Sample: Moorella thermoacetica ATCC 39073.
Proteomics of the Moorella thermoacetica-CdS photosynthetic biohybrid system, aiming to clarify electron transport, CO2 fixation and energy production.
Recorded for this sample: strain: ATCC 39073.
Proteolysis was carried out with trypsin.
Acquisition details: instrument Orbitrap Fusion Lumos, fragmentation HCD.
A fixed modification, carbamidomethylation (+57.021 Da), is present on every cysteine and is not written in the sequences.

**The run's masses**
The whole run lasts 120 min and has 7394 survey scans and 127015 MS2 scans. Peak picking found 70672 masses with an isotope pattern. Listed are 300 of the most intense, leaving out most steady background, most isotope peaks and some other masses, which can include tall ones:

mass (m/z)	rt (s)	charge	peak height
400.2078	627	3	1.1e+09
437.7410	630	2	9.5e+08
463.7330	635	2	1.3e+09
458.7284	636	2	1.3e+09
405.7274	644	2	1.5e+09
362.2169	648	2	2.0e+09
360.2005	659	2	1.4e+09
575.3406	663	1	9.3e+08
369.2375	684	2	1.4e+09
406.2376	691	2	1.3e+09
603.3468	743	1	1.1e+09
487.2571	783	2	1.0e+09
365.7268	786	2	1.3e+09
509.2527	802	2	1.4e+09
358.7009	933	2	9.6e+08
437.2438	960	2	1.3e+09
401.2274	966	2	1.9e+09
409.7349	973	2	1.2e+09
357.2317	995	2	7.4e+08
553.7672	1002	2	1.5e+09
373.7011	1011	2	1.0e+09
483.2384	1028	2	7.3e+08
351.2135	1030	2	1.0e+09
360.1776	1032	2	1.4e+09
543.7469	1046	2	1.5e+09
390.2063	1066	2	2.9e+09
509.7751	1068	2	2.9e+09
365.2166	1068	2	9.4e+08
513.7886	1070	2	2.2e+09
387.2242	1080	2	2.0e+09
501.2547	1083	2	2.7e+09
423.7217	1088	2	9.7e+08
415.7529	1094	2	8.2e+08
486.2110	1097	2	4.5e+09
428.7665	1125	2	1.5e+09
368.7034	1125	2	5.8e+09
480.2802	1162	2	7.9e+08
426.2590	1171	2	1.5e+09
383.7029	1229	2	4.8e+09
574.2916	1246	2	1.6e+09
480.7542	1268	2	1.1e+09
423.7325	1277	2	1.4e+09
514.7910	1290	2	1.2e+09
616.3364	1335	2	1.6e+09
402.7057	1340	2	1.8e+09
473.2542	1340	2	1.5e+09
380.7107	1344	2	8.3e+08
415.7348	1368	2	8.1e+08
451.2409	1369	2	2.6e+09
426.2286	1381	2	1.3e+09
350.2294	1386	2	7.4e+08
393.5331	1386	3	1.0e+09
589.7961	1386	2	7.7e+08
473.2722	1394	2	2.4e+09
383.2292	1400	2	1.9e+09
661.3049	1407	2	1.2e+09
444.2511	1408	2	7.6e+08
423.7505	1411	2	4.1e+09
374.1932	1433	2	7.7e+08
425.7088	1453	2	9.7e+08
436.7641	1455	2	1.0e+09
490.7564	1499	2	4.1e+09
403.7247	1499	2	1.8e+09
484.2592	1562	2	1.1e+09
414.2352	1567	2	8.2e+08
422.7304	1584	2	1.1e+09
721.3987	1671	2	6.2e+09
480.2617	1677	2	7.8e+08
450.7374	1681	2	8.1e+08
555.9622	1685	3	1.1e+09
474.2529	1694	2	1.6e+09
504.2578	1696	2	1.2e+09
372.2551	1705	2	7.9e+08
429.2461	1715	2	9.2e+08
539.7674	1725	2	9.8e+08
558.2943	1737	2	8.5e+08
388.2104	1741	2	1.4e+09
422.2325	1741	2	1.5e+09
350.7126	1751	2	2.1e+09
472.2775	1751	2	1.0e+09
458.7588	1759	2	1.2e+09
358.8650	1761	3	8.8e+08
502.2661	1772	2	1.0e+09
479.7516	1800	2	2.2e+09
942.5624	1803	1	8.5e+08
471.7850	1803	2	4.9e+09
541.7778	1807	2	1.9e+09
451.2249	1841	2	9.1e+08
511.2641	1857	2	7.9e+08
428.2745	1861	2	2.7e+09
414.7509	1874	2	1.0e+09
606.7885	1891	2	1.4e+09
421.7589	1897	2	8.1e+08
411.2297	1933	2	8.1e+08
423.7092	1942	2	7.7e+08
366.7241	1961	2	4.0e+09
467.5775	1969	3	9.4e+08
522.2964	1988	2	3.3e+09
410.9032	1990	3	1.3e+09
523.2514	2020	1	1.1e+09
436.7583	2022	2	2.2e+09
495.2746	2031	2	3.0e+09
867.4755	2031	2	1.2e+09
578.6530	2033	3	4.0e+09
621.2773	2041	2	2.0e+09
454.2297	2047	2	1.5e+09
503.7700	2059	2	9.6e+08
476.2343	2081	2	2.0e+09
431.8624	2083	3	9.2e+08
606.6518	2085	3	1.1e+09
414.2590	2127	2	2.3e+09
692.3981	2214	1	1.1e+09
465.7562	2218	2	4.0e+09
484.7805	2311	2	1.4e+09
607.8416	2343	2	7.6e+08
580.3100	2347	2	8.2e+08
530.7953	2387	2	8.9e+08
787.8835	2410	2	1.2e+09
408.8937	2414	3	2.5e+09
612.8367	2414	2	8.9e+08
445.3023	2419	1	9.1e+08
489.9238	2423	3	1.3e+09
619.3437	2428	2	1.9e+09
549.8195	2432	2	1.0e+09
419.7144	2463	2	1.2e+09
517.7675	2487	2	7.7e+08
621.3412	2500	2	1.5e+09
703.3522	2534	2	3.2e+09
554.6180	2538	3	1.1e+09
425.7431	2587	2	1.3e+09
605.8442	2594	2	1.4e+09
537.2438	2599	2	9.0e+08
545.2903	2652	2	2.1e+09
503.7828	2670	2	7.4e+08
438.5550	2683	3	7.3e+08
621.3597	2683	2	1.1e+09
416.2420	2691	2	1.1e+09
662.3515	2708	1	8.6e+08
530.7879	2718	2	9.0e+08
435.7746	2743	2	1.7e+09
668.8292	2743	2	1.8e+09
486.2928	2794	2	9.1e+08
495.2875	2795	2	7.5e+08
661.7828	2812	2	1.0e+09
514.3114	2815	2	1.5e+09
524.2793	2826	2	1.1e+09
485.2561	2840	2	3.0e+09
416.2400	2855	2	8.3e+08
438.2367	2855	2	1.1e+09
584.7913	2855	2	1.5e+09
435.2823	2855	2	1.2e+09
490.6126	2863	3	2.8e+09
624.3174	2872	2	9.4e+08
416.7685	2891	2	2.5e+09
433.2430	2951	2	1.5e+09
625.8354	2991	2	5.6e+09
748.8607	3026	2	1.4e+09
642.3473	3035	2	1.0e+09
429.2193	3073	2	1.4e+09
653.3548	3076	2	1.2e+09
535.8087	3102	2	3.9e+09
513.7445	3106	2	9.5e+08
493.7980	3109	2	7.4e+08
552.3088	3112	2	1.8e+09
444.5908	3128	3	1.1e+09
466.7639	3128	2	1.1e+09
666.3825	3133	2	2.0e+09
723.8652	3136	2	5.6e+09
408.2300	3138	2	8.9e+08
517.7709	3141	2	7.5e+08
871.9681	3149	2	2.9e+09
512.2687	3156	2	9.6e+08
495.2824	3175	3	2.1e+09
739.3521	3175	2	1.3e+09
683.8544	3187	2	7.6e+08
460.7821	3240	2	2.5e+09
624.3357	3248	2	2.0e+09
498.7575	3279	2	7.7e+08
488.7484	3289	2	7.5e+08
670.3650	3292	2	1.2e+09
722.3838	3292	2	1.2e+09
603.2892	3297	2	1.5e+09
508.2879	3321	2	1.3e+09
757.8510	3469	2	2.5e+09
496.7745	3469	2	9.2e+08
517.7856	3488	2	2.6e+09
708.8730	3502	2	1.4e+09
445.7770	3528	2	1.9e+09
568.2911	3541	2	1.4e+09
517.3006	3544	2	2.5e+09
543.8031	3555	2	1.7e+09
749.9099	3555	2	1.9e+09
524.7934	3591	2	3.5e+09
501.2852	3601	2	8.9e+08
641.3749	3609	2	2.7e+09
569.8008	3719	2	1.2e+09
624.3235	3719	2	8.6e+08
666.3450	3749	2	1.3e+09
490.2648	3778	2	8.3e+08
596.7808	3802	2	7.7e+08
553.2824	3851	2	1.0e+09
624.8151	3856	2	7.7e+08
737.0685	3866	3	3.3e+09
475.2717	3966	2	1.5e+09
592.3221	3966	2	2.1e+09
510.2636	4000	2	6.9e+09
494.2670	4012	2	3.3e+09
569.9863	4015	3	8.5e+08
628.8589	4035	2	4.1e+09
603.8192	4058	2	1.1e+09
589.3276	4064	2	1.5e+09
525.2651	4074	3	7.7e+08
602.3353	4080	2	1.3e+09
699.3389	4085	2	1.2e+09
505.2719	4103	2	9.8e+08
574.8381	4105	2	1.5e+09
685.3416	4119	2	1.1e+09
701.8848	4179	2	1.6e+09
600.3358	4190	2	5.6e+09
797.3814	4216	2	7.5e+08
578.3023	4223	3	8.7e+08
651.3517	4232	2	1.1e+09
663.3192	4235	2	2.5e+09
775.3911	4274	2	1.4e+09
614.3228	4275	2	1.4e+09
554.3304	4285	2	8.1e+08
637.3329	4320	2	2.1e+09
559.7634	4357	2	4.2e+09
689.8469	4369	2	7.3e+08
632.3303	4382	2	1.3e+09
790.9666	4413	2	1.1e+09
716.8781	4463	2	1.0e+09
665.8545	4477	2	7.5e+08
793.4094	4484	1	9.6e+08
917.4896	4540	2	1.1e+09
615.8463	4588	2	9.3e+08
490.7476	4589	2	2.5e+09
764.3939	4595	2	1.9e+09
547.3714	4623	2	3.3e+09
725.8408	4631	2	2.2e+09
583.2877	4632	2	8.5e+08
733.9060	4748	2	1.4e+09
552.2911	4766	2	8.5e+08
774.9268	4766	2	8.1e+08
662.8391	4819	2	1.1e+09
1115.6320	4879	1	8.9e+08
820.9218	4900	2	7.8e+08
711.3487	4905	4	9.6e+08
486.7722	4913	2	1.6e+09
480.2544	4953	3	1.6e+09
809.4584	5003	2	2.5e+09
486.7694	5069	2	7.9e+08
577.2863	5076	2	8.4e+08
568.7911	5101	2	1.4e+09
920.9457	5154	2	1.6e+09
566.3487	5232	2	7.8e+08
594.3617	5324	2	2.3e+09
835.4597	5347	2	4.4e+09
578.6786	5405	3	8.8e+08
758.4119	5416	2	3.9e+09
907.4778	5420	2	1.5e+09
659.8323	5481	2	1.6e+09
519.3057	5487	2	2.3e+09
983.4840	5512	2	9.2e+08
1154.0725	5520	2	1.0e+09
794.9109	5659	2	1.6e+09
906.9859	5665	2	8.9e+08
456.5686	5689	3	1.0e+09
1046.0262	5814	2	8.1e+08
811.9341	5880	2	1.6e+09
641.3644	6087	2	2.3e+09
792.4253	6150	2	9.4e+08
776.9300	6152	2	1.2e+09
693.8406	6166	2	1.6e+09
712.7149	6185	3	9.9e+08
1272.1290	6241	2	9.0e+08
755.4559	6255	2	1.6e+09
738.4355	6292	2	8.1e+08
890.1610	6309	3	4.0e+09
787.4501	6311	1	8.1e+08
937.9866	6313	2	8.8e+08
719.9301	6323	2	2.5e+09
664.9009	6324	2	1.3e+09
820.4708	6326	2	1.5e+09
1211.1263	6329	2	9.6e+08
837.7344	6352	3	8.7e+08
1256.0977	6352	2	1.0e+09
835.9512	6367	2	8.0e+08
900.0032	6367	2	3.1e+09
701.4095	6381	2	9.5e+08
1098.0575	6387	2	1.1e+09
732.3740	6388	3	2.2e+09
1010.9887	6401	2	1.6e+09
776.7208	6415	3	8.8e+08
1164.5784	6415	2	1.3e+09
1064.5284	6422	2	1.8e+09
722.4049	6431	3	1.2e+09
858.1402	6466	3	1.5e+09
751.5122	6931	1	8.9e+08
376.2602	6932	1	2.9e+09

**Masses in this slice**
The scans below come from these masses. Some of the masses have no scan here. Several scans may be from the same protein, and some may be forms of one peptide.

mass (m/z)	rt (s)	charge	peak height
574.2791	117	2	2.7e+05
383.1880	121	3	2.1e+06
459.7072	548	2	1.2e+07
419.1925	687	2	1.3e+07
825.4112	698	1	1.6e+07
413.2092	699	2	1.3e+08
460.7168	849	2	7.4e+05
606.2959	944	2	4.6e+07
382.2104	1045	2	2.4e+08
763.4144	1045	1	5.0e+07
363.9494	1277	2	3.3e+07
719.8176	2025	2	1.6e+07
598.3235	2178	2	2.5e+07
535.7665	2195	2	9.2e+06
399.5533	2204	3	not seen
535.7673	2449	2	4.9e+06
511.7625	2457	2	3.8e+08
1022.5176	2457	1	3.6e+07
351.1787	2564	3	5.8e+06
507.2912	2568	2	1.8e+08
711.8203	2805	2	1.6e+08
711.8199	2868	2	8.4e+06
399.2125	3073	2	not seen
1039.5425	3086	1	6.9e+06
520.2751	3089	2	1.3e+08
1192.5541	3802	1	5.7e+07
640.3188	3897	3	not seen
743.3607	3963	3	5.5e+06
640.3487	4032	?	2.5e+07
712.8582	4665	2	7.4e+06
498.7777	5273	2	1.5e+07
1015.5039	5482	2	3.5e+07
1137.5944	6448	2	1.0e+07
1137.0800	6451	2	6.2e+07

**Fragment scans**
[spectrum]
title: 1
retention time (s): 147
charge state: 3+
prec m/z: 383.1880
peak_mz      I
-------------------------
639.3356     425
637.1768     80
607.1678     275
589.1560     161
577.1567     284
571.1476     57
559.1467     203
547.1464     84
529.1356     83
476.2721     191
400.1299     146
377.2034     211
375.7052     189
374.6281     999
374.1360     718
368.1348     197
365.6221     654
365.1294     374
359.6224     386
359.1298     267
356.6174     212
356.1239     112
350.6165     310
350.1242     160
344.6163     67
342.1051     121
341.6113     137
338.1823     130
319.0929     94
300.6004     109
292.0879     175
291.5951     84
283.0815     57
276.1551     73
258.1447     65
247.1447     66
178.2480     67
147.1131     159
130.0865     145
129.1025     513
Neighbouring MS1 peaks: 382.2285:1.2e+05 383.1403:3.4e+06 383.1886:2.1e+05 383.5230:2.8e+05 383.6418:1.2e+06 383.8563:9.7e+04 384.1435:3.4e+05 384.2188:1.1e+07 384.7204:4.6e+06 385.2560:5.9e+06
Marked peaks: 338.1823 is y2
Shortlist:
#1 TKEQAHDYR	0.60

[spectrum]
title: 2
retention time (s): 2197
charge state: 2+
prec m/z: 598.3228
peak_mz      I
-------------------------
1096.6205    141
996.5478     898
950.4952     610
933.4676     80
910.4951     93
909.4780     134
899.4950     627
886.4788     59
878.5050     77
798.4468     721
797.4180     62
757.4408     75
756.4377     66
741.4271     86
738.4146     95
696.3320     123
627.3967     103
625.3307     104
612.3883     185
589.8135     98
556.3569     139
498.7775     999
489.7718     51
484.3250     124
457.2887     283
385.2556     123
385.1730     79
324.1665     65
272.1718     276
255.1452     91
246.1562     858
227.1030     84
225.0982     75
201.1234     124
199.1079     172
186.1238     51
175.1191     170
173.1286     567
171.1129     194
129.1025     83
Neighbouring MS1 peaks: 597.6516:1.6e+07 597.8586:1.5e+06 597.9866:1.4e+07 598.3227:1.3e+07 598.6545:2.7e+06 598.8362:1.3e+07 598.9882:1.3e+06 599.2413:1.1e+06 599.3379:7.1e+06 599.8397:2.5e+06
Marked peaks: 175.1191 is y1, 246.1562 is y2, 589.8135 is precursor-NH3^2+, 625.3307 is b5, 738.4146 is b6, 797.4180 is y7, 910.4951 is y8, 933.4676 is b8-NH3, 950.4952 is b8
Shortlist:
#1 RELPELPDAR	0.90
Apparently also in the isolation window: GSDISHVPLEEAVGKPR (3+, m/z 597.65): 272.1718 is y2, 457.2887 is y4, 556.3569 is y5, 627.3967 is y6, 696.3320 is b7, 756.4377 is y7

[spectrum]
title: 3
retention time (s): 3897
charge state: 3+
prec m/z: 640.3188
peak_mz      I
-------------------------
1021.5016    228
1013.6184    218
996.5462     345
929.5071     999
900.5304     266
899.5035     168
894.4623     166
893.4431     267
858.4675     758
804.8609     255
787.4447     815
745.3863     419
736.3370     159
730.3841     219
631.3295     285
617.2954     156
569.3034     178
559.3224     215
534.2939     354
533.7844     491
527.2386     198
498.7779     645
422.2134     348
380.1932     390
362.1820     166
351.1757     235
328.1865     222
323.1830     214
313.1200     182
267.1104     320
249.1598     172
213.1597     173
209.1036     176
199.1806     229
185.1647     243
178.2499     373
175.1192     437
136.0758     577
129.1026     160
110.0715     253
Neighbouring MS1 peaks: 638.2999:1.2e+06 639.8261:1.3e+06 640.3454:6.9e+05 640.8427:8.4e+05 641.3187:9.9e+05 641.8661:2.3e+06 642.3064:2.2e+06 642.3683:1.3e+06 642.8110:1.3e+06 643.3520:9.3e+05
Marked peaks: nothing assigned
Shortlist: none found

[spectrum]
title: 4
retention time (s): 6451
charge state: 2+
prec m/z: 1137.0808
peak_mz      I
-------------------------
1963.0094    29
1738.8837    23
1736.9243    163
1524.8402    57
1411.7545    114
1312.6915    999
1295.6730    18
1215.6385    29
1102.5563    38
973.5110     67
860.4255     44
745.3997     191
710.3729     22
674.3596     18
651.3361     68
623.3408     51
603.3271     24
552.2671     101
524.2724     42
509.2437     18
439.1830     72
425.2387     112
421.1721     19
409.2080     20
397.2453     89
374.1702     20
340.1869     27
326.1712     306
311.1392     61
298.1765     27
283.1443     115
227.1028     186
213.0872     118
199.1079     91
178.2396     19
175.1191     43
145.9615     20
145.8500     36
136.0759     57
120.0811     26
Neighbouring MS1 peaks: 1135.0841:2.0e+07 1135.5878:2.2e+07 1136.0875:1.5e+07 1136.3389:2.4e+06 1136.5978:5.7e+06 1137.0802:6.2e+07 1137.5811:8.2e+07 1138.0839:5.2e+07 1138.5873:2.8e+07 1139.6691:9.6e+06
Marked peaks: 120.0811 is Imm-F, 136.0759 is Imm-Y, 175.1191 is y1, 199.1079 is int PE-CO, 213.0872 is int PD, 227.1028 is int PE, 283.1443 is a2, 311.1392 is b2, 326.1712 is int PDL, 340.1869 is int PLE, 374.1702 is int FPE, 425.2387 is int PDLV, 439.1830 is int PEPD, 552.2671 is int PEPDL, 603.3271 is y4, 651.3361 is int PEPDLV, 674.3596 is y5, 745.3997 is y6, 860.4255 is y7, 973.5110 is y8, 1102.5563 is y9, 1215.6385 is y10, 1295.6730 is y11-NH3, 1312.6915 is y11, 1411.7545 is y12, 1524.8402 is y13, 1736.9243 is y15, 1963.0094 is y17
Shortlist:
#1 YFPEPDLVPLEIDAAWIER	0.99

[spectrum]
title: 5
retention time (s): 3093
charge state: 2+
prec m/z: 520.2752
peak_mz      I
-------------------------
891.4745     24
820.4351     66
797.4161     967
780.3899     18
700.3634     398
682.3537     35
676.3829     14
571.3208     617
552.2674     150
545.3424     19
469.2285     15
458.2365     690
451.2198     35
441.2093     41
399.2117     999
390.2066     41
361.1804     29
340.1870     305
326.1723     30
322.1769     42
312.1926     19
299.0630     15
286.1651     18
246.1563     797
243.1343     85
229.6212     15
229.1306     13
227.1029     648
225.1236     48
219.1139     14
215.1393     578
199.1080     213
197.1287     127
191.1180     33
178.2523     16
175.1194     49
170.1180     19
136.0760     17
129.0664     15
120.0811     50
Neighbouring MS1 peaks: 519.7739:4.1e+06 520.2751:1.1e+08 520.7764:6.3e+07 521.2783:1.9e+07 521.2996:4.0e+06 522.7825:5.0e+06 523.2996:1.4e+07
Compared with scan 2, the neutral mass is about 156.10 Da lighter. Recurring here: that scan's y1, y2 and y7. Moved by the same mass: that scan's b5 to 469.2285 (b4 here).
Marked peaks: 175.1194 is y1, 199.1080 is int PE-CO, 215.1393 is a2, 225.1236 is b2-H2O, 227.1029 is int PE, 229.1306 is y2-NH3, 229.6212 is y4^2+, 243.1343 is b2, 246.1563 is y2, 286.1651 is y5^2+, 312.1926 is a3, 322.1769 is b3-H2O, 326.1723 is int LPD, 340.1870 is b3, 361.1804 is y3, 390.2066 is y7-H2O^2+, 399.2117 is y7^2+, 441.2093 is y4-NH3, 451.2198 is b4-H2O, 458.2365 is y4, 469.2285 is b4, 552.2674 is int PELPD, 571.3208 is y5, 682.3537 is y6-H2O, 700.3634 is y6, 780.3899 is y7-NH3, 797.4161 is y7
Shortlist:
#1 ELPELPDAR	0.99
Apparently also in the isolation window: FAGSMAISVR (2+, m/z 519.78): 219.1139 is b2, 545.3424 is y5, 676.3829 is y6, 820.4351 is y8, 891.4745 is y9

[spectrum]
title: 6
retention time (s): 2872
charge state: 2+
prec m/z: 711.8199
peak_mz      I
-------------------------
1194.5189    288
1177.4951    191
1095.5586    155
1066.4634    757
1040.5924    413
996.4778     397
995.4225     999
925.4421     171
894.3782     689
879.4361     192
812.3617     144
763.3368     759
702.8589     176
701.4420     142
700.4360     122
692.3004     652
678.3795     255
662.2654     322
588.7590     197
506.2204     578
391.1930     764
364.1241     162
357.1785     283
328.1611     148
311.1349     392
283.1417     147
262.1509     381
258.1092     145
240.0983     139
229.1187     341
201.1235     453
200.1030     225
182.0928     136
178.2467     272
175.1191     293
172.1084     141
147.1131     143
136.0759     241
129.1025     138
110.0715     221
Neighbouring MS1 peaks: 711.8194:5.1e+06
Marked peaks: 172.1084 is int QA-CO, 175.1191 is y1, 200.1030 is int QA, 201.1235 is a2, 229.1187 is b2, 240.0983 is int EQ-H2O, 258.1092 is int EQ, 262.1509 is y2, 357.1785 is b3, 391.1930 is y3, 506.2204 is y4, 588.7590 is y10-H2O^2+, 692.3004 is y5, 763.3368 is y6, 894.3782 is y7, 995.4225 is y8, 1066.4634 is y9, 1177.4951 is y10-NH3, 1194.5189 is y10
Shortlist:
#1 VEQATMAWDESR	0.99

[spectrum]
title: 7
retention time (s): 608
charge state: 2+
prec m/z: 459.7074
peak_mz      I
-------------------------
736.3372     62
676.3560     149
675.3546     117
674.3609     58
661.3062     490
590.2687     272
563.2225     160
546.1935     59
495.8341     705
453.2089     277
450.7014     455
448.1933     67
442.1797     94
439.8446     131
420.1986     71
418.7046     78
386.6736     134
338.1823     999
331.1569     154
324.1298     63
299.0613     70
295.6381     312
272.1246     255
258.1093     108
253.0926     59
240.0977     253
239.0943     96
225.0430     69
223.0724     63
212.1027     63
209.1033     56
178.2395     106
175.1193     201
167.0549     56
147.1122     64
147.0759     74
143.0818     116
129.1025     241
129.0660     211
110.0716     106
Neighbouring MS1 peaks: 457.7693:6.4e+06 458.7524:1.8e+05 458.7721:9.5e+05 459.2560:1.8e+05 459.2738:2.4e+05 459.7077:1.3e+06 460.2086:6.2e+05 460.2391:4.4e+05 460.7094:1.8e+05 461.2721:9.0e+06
Marked peaks: 110.0716 is Imm-H, 175.1193 is y1, 209.1033 is int AH, 240.0977 is b2-H2O, 253.0926 is int HD, 258.1093 is b2, 295.6381 is y4^2+, 324.1298 is int AHD, 331.1569 is y5^2+, 338.1823 is y2, 386.6736 is y6-NH3^2+, 448.1933 is b4-H2O, 450.7014 is precursor-H2O^2+, 453.2089 is y3, 563.2225 is b5-H2O, 590.2687 is y4, 661.3062 is y5
Shortlist:
#1 EQAHDYR	0.99

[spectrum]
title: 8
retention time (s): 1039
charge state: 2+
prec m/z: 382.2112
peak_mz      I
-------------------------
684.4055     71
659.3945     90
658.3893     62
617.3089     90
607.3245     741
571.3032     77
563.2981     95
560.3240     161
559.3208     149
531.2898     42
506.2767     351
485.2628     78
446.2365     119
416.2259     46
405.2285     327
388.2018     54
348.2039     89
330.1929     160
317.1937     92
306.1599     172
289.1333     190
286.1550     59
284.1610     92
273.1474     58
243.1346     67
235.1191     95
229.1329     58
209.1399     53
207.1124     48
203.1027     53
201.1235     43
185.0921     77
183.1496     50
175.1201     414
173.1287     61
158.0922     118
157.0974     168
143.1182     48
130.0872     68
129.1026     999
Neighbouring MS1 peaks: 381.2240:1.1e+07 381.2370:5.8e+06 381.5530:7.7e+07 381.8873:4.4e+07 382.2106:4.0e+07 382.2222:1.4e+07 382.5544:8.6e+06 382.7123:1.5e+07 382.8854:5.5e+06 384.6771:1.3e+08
Marked peaks: 129.1026 is a2, 157.0974 is b2, 158.0922 is y1-NH3, 173.1287 is int VT-CO, 175.1201 is y1, 185.0921 is int TT-H2O, 201.1235 is int VT, 203.1027 is int TT, 289.1333 is y2-NH3, 306.1599 is y2, 388.2018 is y3-NH3, 405.2285 is y3, 506.2767 is y4, 607.3245 is y5
Shortlist:
#1 GVTTVMR	0.99
Apparently also in the isolation window: HPLHVLEAAR (3+, m/z 381.55): 235.1191 is b2, 317.1937 is y3, 348.2039 is b3, 446.2365 is y4, 485.2628 is b4, 559.3208 is y5, 658.3893 is y6

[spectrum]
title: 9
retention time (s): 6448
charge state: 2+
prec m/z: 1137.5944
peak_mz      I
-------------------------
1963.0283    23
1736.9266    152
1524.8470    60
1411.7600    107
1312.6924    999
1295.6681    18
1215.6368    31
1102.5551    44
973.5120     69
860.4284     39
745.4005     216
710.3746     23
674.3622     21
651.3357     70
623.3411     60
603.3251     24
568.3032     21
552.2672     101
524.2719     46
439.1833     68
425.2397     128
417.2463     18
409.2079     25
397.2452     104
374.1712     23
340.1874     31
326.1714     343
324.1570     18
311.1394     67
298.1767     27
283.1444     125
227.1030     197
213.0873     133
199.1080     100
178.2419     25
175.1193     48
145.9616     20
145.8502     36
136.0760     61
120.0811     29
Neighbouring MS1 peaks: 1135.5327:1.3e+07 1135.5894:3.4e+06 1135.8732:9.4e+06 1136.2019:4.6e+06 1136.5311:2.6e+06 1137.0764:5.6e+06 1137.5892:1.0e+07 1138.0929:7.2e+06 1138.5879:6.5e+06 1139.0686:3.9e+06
Marked peaks: 120.0811 is Imm-F, 136.0760 is Imm-Y, 175.1193 is y1, 199.1080 is int PE-CO, 213.0873 is int PD, 227.1030 is int PE, 283.1444 is a2, 311.1394 is b2, 324.1570 is int PEP, 326.1714 is int PDL, 340.1874 is int PLE, 374.1712 is int FPE, 417.2463 is y3, 425.2397 is int PDLV, 439.1833 is int PEPD, 552.2672 is int PEPDL, 603.3251 is y4, 651.3357 is int PEPDLV, 674.3622 is y5, 745.4005 is y6, 860.4284 is y7, 973.5120 is y8, 1102.5551 is y9, 1215.6368 is y10, 1295.6681 is y11-NH3, 1312.6924 is y11, 1411.7600 is y12, 1524.8470 is y13, 1736.9266 is y15, 1963.0283 is y17
Shortlist:
#1 YFPEPDLVPLEIDAAWIER picked at isotope +1	0.90

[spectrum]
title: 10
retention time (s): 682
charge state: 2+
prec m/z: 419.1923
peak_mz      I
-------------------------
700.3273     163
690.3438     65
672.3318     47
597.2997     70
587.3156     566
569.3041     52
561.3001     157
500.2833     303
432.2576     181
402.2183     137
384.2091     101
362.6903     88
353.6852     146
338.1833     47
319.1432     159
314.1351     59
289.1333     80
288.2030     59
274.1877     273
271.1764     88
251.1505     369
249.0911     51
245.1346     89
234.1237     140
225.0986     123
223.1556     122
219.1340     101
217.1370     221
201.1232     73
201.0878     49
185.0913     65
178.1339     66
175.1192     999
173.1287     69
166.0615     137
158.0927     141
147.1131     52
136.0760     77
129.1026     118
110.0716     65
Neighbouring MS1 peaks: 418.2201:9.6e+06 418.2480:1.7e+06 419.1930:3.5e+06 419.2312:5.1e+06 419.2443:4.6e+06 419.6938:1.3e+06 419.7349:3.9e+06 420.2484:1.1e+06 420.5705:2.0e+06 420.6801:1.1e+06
Marked peaks: 158.0927 is y1-NH3, 175.1192 is y1, 249.0911 is a2, 271.1764 is y2-NH3, 288.2030 is y2, 432.2576 is y4, 561.3001 is y5, 672.3318 is y6-H2O, 690.3438 is y6
Shortlist:
#1 M(ox)EEGSLR	0.99

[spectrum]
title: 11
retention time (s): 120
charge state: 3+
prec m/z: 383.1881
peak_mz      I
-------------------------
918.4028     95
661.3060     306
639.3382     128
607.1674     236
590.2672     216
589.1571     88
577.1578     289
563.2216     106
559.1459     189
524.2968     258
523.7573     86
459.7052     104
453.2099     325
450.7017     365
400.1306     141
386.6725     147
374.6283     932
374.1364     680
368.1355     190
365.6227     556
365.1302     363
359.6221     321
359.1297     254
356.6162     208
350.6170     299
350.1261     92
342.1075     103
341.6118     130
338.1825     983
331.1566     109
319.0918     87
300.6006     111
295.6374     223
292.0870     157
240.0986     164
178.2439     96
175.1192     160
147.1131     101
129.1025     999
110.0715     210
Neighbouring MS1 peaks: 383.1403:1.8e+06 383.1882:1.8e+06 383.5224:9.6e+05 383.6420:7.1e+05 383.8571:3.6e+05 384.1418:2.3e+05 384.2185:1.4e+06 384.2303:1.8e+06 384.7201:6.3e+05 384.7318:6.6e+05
Against scan 7, this peptide measures about 229.14 Da heavier. The peaks in common include that scan's y1, y2, y3, y4, y4^2+, y5 and y5^2+.
Marked peaks: 110.0715 is Imm-H, 175.1192 is y1, 295.6374 is y4^2+, 331.1566 is y5^2+, 338.1825 is y2, 386.6725 is y6-NH3^2+, 450.7017 is y7-H2O^2+, 453.2099 is y3, 459.7052 is y7^2+, 523.7573 is y8^2+, 590.2672 is y4, 661.3060 is y5, 918.4028 is y7
Shortlist:
#1 TKEQAHDYR	0.99

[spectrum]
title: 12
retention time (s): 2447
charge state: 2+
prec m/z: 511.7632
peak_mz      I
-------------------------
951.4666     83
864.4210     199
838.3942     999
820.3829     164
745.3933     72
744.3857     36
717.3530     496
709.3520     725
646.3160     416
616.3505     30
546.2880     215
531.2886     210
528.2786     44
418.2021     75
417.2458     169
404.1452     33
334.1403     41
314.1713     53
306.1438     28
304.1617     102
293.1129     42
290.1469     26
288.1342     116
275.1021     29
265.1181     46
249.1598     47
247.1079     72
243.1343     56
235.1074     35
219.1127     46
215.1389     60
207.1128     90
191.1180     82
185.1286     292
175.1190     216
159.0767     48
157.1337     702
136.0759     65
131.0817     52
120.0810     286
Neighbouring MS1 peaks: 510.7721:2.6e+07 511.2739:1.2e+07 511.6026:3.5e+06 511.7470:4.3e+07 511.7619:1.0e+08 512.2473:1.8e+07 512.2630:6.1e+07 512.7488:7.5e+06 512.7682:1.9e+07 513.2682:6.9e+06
Marked peaks: 136.0759 is Imm-Y, 157.1337 is a2, 175.1190 is y1, 185.1286 is b2, 215.1389 is int LE-CO, 243.1343 is int LE, 265.1181 is int EY-CO, 275.1021 is int EY-H2O, 293.1129 is int EY, 304.1617 is y2, 314.1713 is b3, 417.2458 is y3, 528.2786 is y4-H2O, 546.2880 is y4, 709.3520 is y5, 820.3829 is y6-H2O, 838.3942 is y6
Shortlist:
#1 ALEYEIER	0.99
Apparently also in the isolation window: ASFADLQDR (2+, m/z 511.75): 159.0767 is b2, 290.1469 is y2, 306.1438 is b3, 418.2021 is y3, 531.2886 is y4, 646.3160 is y5, 717.3530 is y6, 864.4210 is y7

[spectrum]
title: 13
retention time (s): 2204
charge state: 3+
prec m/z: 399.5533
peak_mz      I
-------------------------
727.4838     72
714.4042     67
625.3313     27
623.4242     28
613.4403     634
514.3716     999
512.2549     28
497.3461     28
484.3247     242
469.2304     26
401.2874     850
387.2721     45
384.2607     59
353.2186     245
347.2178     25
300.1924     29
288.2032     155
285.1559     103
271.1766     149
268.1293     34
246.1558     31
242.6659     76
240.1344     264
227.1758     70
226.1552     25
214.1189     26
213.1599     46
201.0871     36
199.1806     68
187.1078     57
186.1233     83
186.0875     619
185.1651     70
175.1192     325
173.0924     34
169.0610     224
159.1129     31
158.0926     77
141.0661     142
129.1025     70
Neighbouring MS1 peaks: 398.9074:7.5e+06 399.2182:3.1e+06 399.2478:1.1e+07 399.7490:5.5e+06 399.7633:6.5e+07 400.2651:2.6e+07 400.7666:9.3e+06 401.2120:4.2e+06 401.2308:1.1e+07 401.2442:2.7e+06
Marked peaks: 158.0926 is y1-NH3, 175.1192 is y1, 240.1344 is b4-NH3^2+, 246.1558 is y2, 625.3313 is b5
Shortlist:
#1 RELPELPDAR picked at isotope +1	0.35

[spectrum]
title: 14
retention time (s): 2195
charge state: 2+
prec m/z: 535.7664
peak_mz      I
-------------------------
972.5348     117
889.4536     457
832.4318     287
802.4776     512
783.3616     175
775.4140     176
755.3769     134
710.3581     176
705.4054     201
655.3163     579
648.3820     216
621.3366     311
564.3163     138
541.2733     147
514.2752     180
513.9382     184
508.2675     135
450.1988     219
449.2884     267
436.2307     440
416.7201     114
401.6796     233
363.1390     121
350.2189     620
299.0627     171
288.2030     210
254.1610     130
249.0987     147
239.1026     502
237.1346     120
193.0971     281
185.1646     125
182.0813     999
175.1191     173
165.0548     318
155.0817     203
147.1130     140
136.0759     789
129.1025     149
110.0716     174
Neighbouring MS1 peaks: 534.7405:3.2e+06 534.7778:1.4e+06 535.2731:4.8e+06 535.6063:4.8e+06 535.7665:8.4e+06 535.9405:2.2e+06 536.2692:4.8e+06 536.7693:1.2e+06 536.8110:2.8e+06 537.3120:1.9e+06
Marked peaks: 110.0716 is Imm-H, 136.0759 is Imm-Y, 155.0817 is int GP, 182.0813 is y1, 185.1646 is a2, 237.1346 is int VH, 239.1026 is y2, 350.2189 is b3, 416.7201 is b9^2+, 449.2884 is b4, 450.1988 is y5, 564.3163 is b5, 621.3366 is b6, 775.4140 is b8, 832.4318 is b9, 889.4536 is b10
Shortlist:
#1 LVHVDGPGGGY	0.99

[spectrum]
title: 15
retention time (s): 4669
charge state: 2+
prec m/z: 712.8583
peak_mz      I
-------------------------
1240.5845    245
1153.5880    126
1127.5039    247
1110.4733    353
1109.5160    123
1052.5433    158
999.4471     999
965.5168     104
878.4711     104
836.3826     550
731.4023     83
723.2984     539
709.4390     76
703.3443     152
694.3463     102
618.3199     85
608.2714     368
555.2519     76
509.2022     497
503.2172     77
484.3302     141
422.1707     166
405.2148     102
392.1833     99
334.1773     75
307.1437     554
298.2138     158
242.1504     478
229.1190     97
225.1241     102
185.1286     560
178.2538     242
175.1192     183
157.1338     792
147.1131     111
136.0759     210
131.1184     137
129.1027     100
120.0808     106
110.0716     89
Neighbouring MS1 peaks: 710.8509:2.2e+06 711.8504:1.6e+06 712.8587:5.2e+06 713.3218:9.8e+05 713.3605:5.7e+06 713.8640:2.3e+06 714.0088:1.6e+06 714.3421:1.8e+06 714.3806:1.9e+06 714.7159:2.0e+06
Marked peaks: 129.1027 is y1-H2O, 136.0759 is Imm-Y, 147.1131 is y1, 157.1338 is a2, 185.1286 is b2, 229.1190 is int LD, 242.1504 is int LQ, 298.2138 is b3, 307.1437 is y2, 392.1833 is int YLD, 405.2148 is int LQY, 422.1707 is y3, 509.2022 is y4, 555.2519 is y9-H2O^2+, 608.2714 is y5, 723.2984 is y6, 836.3826 is y7, 999.4471 is y8, 1110.4733 is y9-NH3, 1127.5039 is y9, 1240.5845 is y10
Shortlist:
#1 AILQYLDVSDCK	0.99

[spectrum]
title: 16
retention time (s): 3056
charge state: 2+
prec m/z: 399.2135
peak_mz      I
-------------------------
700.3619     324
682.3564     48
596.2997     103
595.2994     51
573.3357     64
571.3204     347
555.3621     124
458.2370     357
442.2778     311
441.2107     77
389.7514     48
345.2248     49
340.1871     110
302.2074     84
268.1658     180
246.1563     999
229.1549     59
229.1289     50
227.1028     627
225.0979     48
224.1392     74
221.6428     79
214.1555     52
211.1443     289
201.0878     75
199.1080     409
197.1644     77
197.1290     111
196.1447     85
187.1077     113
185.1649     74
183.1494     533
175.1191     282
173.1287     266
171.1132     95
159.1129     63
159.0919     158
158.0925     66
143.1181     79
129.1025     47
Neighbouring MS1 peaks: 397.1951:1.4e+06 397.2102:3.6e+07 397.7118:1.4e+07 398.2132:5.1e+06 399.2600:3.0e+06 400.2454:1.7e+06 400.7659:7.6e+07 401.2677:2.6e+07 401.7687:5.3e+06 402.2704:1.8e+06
Against scan 5, the neutral mass is about 242.12 Da lighter. Recurring here: scan 5's y1, y2, y4, y5 and y6. Moved by the same mass: scan 5's b4 to 227.1028 (b2 here).
Marked peaks: 158.0925 is y1-NH3, 175.1191 is y1, 183.1494 is int LP-CO, 199.1080 is a2, 211.1443 is int LP, 227.1028 is b2, 229.1289 is y2-NH3, 246.1563 is y2, 340.1871 is b3, 441.2107 is y4-NH3, 458.2370 is y4, 571.3204 is y5, 682.3564 is y6-H2O, 700.3619 is y6
Shortlist:
#1 PELPDAR	0.99

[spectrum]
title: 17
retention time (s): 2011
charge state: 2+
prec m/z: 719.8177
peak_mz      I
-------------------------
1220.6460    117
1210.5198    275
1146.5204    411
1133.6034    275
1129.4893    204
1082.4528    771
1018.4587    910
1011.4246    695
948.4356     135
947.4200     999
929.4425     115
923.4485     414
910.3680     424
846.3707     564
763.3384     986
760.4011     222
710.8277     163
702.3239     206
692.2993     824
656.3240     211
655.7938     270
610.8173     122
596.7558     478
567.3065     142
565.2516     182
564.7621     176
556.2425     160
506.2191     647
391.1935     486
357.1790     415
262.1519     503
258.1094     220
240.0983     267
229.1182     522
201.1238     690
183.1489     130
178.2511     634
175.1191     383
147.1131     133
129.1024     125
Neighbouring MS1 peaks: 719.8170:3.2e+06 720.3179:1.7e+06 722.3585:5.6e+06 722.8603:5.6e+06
Relative to scan 6, this peptide measures about 16.00 Da heavier. Recurring here: that scan's b2, b3, y1, y2, y3, y4, y5 and y6. Shifted by that mass: that scan's y7 to 910.3680, y8 to 1011.4246, y9 to 1082.4528, y10 to 1210.5198.
Marked peaks: 175.1191 is y1, 201.1238 is a2, 229.1182 is b2, 240.0983 is int EQ-H2O, 258.1094 is int EQ, 262.1519 is y2, 357.1790 is b3, 391.1935 is y3, 506.2191 is y4, 596.7558 is y10-H2O^2+, 692.2993 is y5, 763.3384 is y6, 846.3707 is y7-CH4SO, 910.3680 is y7, 947.4200 is y8-CH4SO, 1011.4246 is y8, 1018.4587 is y9-CH4SO, 1082.4528 is y9, 1146.5204 is y10-CH4SO, 1210.5198 is y10
Shortlist:
#1 VEQATM(ox)AWDESR	0.99

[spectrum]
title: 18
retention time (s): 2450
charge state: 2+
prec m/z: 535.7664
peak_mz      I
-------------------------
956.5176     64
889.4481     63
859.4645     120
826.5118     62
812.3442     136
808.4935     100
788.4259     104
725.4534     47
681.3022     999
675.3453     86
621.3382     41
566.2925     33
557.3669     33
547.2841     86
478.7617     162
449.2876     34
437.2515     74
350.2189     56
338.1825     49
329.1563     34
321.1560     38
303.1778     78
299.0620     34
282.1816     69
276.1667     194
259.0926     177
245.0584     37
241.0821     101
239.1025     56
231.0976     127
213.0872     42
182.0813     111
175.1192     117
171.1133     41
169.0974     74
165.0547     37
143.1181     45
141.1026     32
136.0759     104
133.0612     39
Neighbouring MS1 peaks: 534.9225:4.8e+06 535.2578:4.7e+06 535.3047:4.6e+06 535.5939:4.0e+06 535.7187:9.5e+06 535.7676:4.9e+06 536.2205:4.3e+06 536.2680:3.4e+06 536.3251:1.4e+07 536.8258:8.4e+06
The same precursor as scan 14, but 4 min later. The peaks in common include that scan's b3, b4, b6, b10, y1 and y2.
Marked peaks: 136.0759 is Imm-Y, 182.0813 is y1, 239.1025 is y2, 350.2189 is b3, 449.2876 is b4, 621.3382 is b6, 889.4481 is b10
Shortlist:
#1 LVHVDGPGGGY	0.90

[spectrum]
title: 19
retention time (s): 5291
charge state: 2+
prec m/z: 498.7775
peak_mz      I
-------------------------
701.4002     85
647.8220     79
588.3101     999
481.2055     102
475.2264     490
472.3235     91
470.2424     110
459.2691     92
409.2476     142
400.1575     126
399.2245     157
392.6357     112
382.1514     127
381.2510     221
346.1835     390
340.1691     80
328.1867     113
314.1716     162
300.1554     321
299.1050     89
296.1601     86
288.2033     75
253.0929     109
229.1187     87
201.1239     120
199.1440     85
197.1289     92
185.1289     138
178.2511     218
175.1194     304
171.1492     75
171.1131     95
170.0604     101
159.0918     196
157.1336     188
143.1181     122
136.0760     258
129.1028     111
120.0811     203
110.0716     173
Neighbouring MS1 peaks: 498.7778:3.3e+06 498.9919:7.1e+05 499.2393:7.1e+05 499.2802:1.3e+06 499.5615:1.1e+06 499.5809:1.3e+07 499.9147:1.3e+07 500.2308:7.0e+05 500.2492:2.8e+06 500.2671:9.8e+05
Marked peaks: 175.1194 is y1, 197.1289 is a2, 296.1601 is b3, 300.1554 is int LEG, 346.1835 is y4, 381.2510 is a4, 409.2476 is b4, 475.2264 is y5, 588.3101 is y6, 701.4002 is y7
Shortlist:
#1 (pyro)-QIAILEGGGR	0.99

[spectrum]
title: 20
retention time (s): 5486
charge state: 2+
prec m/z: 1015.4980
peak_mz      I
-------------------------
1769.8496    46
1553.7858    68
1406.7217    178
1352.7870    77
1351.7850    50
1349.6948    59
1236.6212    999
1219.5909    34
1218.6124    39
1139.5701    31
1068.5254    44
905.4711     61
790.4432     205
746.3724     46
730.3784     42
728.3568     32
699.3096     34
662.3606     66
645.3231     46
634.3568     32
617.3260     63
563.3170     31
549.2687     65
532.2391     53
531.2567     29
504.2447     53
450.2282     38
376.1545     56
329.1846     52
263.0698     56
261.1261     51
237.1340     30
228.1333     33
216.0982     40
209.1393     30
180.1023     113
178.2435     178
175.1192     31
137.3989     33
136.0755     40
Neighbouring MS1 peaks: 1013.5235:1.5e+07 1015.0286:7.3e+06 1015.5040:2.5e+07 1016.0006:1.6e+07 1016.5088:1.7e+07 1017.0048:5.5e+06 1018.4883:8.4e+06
Marked peaks: 136.0755 is Imm-Y, 175.1192 is y1, 228.1333 is int AGV, 261.1261 is b2, 263.0698 is int M(ox)D, 376.1545 is b3, 450.2282 is y4, 563.3170 is y5, 730.3784 is b7-CH4SO, 790.4432 is y8, 905.4711 is y9, 1068.5254 is y10, 1139.5701 is y11, 1218.6124 is y12-H2O, 1219.5909 is y12-NH3, 1236.6212 is y12, 1349.6948 is y13, 1406.7217 is y14, 1553.7858 is y15, 1769.8496 is y17
Shortlist:
#1 LM(ox)DTFGLPAYDAGVITSSR	0.99

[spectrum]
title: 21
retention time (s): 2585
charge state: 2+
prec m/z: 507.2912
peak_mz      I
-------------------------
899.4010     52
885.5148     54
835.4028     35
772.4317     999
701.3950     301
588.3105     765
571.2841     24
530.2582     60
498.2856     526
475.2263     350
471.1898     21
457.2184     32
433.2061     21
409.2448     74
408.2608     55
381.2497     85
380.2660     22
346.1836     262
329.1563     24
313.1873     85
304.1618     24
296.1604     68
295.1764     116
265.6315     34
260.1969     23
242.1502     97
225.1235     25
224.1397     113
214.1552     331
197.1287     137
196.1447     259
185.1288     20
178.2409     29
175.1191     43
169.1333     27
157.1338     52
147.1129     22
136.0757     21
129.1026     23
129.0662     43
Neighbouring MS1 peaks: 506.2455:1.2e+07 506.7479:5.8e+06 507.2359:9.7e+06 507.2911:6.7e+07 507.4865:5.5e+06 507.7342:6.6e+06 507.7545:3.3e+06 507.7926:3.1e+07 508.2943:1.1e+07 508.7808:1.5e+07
Against scan 19, the neutral mass is about 17.03 Da heavier. Shared peaks include that scan's y1, y4, y5, y6 and y7. Shifted by that mass: that scan's b3 to 313.1873.
Marked peaks: 157.1338 is int IA-CO, 175.1191 is y1, 185.1288 is int IA, 214.1552 is a2, 224.1397 is b2-H2O, 225.1235 is b2-NH3, 242.1502 is b2, 295.1764 is b3-H2O, 296.1604 is b3-NH3, 313.1873 is b3, 329.1563 is y4-NH3, 346.1836 is y4, 408.2608 is b4-H2O, 409.2448 is b4-NH3, 457.2184 is y5-H2O, 475.2263 is y5, 498.2856 is precursor-H2O^2+, 571.2841 is y6-NH3, 588.3105 is y6, 701.3950 is y7, 772.4317 is y8, 885.5148 is y9
Shortlist:
#1 QIAILEGGGR	0.99

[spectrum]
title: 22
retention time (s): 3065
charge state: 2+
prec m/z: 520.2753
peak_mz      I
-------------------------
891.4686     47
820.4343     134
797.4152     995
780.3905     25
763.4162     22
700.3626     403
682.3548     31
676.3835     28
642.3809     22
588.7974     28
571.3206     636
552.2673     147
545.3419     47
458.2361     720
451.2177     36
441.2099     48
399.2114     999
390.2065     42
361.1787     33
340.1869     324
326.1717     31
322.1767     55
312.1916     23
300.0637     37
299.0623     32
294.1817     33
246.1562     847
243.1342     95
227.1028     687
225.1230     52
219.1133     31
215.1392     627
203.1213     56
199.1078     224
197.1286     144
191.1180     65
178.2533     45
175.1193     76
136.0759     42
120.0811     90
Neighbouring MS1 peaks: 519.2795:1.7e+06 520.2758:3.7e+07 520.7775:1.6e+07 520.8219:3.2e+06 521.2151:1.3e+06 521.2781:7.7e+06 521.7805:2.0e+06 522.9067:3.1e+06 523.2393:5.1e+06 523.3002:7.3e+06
Same precursor as scan 5 and at about the same time. Recurring here: scan 5's b3, y1, y2, y4, y5, y6, y7 and y7^2+.
Marked peaks: 175.1193 is y1, 199.1078 is int PE-CO, 215.1392 is a2, 225.1230 is b2-H2O, 227.1028 is int PE, 243.1342 is b2, 246.1562 is y2, 312.1916 is a3, 322.1767 is b3-H2O, 326.1717 is int LPD, 340.1869 is b3, 390.2065 is y7-H2O^2+, 399.2114 is y7^2+, 441.2099 is y4-NH3, 451.2177 is b4-H2O, 458.2361 is y4, 552.2673 is int PELPD, 571.3206 is y5, 682.3548 is y6-H2O, 700.3626 is y6, 780.3905 is y7-NH3, 797.4152 is y7
Shortlist:
#1 ELPELPDAR	0.99
Apparently also in the isolation window: FAGSMAISVR (2+, m/z 519.77): 219.1133 is b2, 545.3419 is y5, 676.3835 is y6, 763.4162 is y7, 820.4343 is y8, 891.4686 is y9

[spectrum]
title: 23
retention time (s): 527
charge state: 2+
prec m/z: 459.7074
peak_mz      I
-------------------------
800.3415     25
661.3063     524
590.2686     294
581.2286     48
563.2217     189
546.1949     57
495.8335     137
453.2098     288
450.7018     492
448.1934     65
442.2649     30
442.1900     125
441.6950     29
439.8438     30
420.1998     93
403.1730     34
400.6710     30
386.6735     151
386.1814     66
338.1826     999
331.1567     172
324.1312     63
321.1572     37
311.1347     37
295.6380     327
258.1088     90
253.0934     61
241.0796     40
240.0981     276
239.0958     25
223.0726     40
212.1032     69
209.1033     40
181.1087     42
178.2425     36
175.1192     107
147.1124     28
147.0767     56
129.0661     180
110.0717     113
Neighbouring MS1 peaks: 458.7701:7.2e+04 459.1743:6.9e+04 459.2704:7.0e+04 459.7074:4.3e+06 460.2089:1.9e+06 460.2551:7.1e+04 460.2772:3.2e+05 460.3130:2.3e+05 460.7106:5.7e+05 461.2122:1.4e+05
The same precursor as scan 7. Recurring here: scan 7's b2, y1, y2, y3, y4, y4^2+, y5 and y5^2+.
Marked peaks: 110.0717 is Imm-H, 175.1192 is y1, 181.1087 is int AH-CO, 209.1033 is int AH, 240.0981 is b2-H2O, 241.0796 is b2-NH3, 253.0934 is int HD, 258.1088 is b2, 295.6380 is y4^2+, 311.1347 is b3-H2O, 321.1572 is y2-NH3, 324.1312 is int AHD, 331.1567 is y5^2+, 338.1826 is y2, 386.1814 is y6-H2O^2+, 386.6735 is y6-NH3^2+, 448.1934 is b4-H2O, 450.7018 is precursor-H2O^2+, 453.2098 is y3, 563.2217 is b5-H2O, 581.2286 is b5, 590.2686 is y4, 661.3063 is y5
Shortlist:
#1 EQAHDYR	0.99

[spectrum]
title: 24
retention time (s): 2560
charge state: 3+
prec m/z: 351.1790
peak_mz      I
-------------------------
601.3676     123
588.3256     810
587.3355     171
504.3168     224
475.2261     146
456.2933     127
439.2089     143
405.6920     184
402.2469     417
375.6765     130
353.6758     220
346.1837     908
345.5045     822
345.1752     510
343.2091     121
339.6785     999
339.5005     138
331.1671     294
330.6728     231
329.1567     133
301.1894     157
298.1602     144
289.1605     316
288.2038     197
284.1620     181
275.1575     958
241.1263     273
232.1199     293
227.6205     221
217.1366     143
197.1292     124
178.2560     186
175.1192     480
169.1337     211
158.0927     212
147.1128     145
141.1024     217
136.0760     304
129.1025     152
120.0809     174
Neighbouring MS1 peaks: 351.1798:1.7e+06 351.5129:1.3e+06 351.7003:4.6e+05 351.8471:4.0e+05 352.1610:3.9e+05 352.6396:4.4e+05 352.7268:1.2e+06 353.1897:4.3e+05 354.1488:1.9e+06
Marked peaks: 158.0927 is y1-NH3, 175.1192 is y1, 289.1605 is y3, 329.1567 is y4-NH3, 345.1752 is precursor-H2O^3+, 345.5045 is precursor-NH3^3+, 346.1837 is y4, 405.6920 is y8^2+
Shortlist:
#1 QIAILEGGGR and a calcium ion in place of two protons (+37.947 Da), position not fixed by the fragments	0.40

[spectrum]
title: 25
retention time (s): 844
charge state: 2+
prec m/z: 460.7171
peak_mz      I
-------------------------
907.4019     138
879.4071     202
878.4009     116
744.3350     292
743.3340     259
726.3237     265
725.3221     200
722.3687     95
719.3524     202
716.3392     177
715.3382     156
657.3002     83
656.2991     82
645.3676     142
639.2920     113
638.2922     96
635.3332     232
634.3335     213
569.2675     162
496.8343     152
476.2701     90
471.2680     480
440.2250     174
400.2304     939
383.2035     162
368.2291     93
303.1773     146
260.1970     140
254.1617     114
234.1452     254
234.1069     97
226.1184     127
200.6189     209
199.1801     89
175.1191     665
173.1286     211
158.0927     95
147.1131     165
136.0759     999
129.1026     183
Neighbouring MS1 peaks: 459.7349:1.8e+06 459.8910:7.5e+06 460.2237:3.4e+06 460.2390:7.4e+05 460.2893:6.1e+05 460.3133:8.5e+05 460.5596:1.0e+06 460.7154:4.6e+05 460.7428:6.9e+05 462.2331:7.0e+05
Marked peaks: 158.0927 is y1-NH3, 175.1191 is y1, 645.3676 is y6
Shortlist:
#1 CDANVSVR	0.50

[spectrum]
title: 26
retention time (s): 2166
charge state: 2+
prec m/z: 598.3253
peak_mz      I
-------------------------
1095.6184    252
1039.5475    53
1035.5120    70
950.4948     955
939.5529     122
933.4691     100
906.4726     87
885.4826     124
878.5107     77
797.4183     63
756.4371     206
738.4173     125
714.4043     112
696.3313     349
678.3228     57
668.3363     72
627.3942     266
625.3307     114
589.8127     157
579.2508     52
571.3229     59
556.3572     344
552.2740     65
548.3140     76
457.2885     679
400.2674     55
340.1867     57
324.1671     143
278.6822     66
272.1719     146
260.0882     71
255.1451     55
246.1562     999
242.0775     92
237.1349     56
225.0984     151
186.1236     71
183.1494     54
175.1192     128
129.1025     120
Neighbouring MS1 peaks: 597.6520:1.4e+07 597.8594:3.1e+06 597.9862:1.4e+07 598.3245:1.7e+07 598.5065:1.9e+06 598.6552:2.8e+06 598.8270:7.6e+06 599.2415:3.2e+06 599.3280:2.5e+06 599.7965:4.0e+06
The same precursor as scan 2. Shared peaks include that scan's b5, b6, b8, y1, y2 and y7.
Marked peaks: 175.1192 is y1, 246.1562 is y2, 340.1867 is int ELP, 571.3229 is y5, 589.8127 is precursor-NH3^2+, 625.3307 is b5, 738.4173 is b6, 797.4183 is y7, 933.4691 is b8-NH3, 950.4948 is b8, 1039.5475 is y9
Shortlist:
#1 RELPELPDAR	0.99
Apparently also in the isolation window: GSDISHVPLEEAVGKPR (3+, m/z 597.65): 260.0882 is b3, 272.1719 is y2, 400.2674 is y3, 457.2885 is y4, 556.3572 is y5, 627.3942 is y6, 696.3313 is b7, 756.4371 is y7, 885.4826 is y8, 906.4726 is b9, 1035.5120 is b10, 1095.6184 is y10

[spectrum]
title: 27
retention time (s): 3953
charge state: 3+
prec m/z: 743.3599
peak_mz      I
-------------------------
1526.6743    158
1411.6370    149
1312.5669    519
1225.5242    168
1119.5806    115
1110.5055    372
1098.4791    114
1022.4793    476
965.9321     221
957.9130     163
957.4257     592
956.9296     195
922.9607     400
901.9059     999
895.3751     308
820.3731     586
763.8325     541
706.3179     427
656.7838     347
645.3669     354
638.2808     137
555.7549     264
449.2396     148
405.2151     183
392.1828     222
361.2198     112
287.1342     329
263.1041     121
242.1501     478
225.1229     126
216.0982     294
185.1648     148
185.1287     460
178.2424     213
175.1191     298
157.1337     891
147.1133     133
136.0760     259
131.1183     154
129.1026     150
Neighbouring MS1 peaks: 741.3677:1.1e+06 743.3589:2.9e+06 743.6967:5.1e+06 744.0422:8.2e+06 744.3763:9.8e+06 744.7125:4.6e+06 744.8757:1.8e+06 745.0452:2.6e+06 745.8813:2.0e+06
Marked peaks: nothing assigned
Shortlist: unassigned

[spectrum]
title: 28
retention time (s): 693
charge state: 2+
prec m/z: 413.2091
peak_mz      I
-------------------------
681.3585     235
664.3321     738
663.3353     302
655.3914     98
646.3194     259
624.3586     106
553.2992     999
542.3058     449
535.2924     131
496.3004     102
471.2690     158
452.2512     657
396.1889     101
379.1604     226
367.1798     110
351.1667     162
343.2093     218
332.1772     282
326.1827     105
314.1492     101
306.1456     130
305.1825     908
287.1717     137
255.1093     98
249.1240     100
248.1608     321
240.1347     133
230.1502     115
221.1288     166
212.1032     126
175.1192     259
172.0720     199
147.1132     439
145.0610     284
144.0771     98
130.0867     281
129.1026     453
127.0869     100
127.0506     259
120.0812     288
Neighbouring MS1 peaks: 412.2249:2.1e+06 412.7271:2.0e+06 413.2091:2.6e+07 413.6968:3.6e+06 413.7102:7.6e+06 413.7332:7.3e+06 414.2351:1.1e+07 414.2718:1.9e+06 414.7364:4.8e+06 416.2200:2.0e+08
Marked peaks: 120.0812 is Imm-F, 127.0506 is b2-H2O, 129.1026 is y1-H2O, 130.0867 is y1-NH3, 145.0610 is b2, 147.1132 is y1, 221.1288 is int TF-CO, 230.1502 is y2-H2O, 248.1608 is y2, 249.1240 is int TF, 255.1093 is b3-H2O, 287.1717 is y3-H2O, 305.1825 is y3, 306.1456 is int TFG, 332.1772 is y6-H2O^2+, 452.2512 is y4, 535.2924 is y5-H2O, 553.2992 is y5, 664.3321 is y6-NH3, 681.3585 is y6
Shortlist:
#1 GSQTFGTK	0.99
Apparently also in the isolation window: GNIAQPAR (2+, m/z 413.73): 172.0720 is b2, 175.1192 is y1, 343.2093 is y3, 471.2690 is y4, 542.3058 is y5, 655.3914 is y6

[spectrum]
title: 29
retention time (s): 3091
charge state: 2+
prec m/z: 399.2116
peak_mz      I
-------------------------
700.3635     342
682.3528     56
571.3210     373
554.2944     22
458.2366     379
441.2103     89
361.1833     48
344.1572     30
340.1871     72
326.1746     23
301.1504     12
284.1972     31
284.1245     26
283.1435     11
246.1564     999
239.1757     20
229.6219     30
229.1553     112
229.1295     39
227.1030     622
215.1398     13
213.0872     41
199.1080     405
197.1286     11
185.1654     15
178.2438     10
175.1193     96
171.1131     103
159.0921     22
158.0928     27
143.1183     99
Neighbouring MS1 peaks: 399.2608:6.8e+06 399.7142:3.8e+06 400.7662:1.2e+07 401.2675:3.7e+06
The same precursor as scan 16. Shared peaks include scan 16's b2, b3, y1, y2, y4, y5 and y6.
Marked peaks: 158.0928 is y1-NH3, 175.1193 is y1, 199.1080 is a2, 213.0872 is int PD, 227.1030 is b2, 229.1295 is y2-NH3, 229.6219 is y4^2+, 246.1564 is y2, 284.1245 is int PDA, 340.1871 is b3, 344.1572 is y3-NH3, 361.1833 is y3, 441.2103 is y4-NH3, 458.2366 is y4, 554.2944 is y5-NH3, 571.3210 is y5, 682.3528 is y6-H2O, 700.3635 is y6
Shortlist:
#1 PELPDAR	0.99

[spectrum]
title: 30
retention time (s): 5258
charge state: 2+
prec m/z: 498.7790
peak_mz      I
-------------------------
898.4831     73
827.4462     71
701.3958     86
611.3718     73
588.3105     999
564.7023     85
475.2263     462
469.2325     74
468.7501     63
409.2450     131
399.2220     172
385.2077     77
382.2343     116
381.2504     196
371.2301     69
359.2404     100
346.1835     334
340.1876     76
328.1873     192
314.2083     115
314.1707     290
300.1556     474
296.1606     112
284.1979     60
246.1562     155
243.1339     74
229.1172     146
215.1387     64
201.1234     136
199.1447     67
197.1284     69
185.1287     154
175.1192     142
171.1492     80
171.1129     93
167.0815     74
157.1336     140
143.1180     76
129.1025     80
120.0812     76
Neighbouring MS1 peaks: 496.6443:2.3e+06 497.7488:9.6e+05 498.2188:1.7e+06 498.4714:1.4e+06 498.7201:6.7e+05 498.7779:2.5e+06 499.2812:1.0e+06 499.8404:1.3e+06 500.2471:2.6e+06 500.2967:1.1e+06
The same precursor as scan 19. Recurring here: scan 19's b3, b4, y1, y4, y5, y6 and y7.
Marked peaks: 175.1192 is y1, 197.1284 is a2, 296.1606 is b3, 300.1556 is int LEG, 346.1835 is y4, 381.2504 is a4, 409.2450 is b4, 475.2263 is y5, 588.3105 is y6, 701.3958 is y7
Shortlist:
#1 (pyro)-QIAILEGGGR	0.99

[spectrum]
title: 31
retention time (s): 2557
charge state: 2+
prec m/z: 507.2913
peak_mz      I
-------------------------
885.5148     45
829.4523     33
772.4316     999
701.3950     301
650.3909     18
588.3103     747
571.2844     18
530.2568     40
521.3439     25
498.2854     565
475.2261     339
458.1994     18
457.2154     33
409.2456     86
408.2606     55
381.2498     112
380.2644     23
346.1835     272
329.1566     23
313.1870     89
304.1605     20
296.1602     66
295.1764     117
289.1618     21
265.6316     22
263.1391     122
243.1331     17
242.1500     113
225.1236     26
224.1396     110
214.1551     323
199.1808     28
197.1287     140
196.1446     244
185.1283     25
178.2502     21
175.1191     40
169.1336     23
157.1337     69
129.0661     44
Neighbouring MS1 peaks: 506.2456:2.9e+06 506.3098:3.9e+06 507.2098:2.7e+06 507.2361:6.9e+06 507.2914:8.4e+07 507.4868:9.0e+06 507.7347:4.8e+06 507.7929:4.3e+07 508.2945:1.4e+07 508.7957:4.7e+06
Same precursor as scan 21 and at about the same time. Recurring here: scan 21's b3, y1, y4, y5, y6, y7, y8 and y9.
Marked peaks: 157.1337 is int IA-CO, 175.1191 is y1, 185.1283 is int IA, 214.1551 is a2, 224.1396 is b2-H2O, 225.1236 is b2-NH3, 242.1500 is b2, 243.1331 is int LE, 289.1618 is y3, 295.1764 is b3-H2O, 296.1602 is b3-NH3, 313.1870 is b3, 329.1566 is y4-NH3, 346.1835 is y4, 408.2606 is b4-H2O, 409.2456 is b4-NH3, 457.2154 is y5-H2O, 458.1994 is y5-NH3, 475.2261 is y5, 498.2854 is precursor-H2O^2+, 521.3439 is b5-H2O, 571.2844 is y6-NH3, 588.3103 is y6, 650.3909 is b6-H2O, 701.3950 is y7, 772.4316 is y8, 885.5148 is y9
Shortlist:
#1 QIAILEGGGR	0.99

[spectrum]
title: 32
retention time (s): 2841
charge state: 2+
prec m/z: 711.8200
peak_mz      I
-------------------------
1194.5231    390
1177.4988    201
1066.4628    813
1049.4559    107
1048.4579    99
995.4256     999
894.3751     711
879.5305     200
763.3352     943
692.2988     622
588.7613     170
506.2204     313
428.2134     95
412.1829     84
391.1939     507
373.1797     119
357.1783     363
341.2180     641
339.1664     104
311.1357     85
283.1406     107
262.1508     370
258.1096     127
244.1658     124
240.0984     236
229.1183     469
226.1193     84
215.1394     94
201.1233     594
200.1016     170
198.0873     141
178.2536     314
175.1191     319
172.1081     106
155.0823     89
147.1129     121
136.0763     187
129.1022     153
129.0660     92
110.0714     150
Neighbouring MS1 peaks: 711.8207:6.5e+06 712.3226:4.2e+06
Same precursor as scan 6. Shared peaks include that scan's y3, y4, y5, y6, y7, y8, y9 and y10.
Marked peaks: 172.1081 is int QA-CO, 175.1191 is y1, 200.1016 is int QA, 201.1233 is a2, 229.1183 is b2, 240.0984 is int EQ-H2O, 258.1096 is int EQ, 262.1508 is y2, 339.1664 is b3-H2O, 357.1783 is b3, 373.1797 is y3-H2O, 391.1939 is y3, 428.2134 is b4, 506.2204 is y4, 588.7613 is y10-H2O^2+, 692.2988 is y5, 763.3352 is y6, 894.3751 is y7, 995.4256 is y8, 1048.4579 is y9-H2O, 1049.4559 is y9-H2O isotope, 1066.4628 is y9, 1177.4988 is y10-NH3, 1194.5231 is y10
Shortlist:
#1 VEQATMAWDESR	0.99

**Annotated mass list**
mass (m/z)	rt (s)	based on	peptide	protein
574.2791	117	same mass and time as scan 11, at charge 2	TKEQAHDYR	gatB
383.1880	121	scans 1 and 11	TKEQAHDYR	gatB
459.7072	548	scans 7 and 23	EQAHDYR	gatB
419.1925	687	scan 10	M(ox)EEGSLR	gatB
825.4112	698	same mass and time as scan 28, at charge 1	GSQTFGTK	gatB
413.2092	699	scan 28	GSQTFGTK	gatB
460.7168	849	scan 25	CDANVSVR (only a guess)	gatB, if the peptide is right
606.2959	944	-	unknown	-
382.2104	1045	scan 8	GVTTVMR	gatB
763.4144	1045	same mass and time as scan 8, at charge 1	GVTTVMR	gatB
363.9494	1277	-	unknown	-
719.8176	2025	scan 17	VEQATM(ox)AWDESR	gatB
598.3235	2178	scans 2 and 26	RELPELPDAR	gatB
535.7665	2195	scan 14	LVHVDGPGGGY	gatB
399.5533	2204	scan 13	RELPELPDAR picked at isotope +1 (only a guess)	gatB, if the peptide is right
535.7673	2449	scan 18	LVHVDGPGGGY	gatB
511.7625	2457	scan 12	ALEYEIER	gatB
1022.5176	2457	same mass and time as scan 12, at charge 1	ALEYEIER	gatB
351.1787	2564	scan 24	QIAILEGGGR and a calcium ion in place of two protons (+37.947 Da), position not fixed by the fragments (only a guess)	gatB, if the peptide is right
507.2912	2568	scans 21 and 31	QIAILEGGGR	gatB
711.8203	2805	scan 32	VEQATMAWDESR	gatB
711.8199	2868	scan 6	VEQATMAWDESR	gatB
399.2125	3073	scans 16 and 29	PELPDAR	gatB
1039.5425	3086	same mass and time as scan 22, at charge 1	ELPELPDAR	gatB
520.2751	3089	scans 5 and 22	ELPELPDAR	gatB
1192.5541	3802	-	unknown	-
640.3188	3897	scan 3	unknown	-
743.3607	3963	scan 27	unknown	-
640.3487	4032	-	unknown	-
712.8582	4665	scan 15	AILQYLDVSDCK	gatB
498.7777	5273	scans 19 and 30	(pyro)-QIAILEGGGR	gatB
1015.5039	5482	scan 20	LM(ox)DTFGLPAYDAGVITSSR	gatB
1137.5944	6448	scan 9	YFPEPDLVPLEIDAAWIER picked at isotope +1	gatB
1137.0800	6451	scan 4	YFPEPDLVPLEIDAAWIER	gatB

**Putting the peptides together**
- Scans 2, 4, 5, 6, 7, 8, 9, 10, 11, 12, 14, 15, 16, 17, 18, 19, 20, 21, 22, 23, 26, 28, 29, 30, 31 and 32: 15 peptides of Aspartyl/glutamyl-tRNA(Asn/Gln) amidotransferase subunit B (gatB, Q2RGY5). These scans cover residues 130-140, 176-194, 205-212, 227-291, 294-303 and 307-325 of its 476 residues. Scans 1, 13, 24 and 25 may belong here too.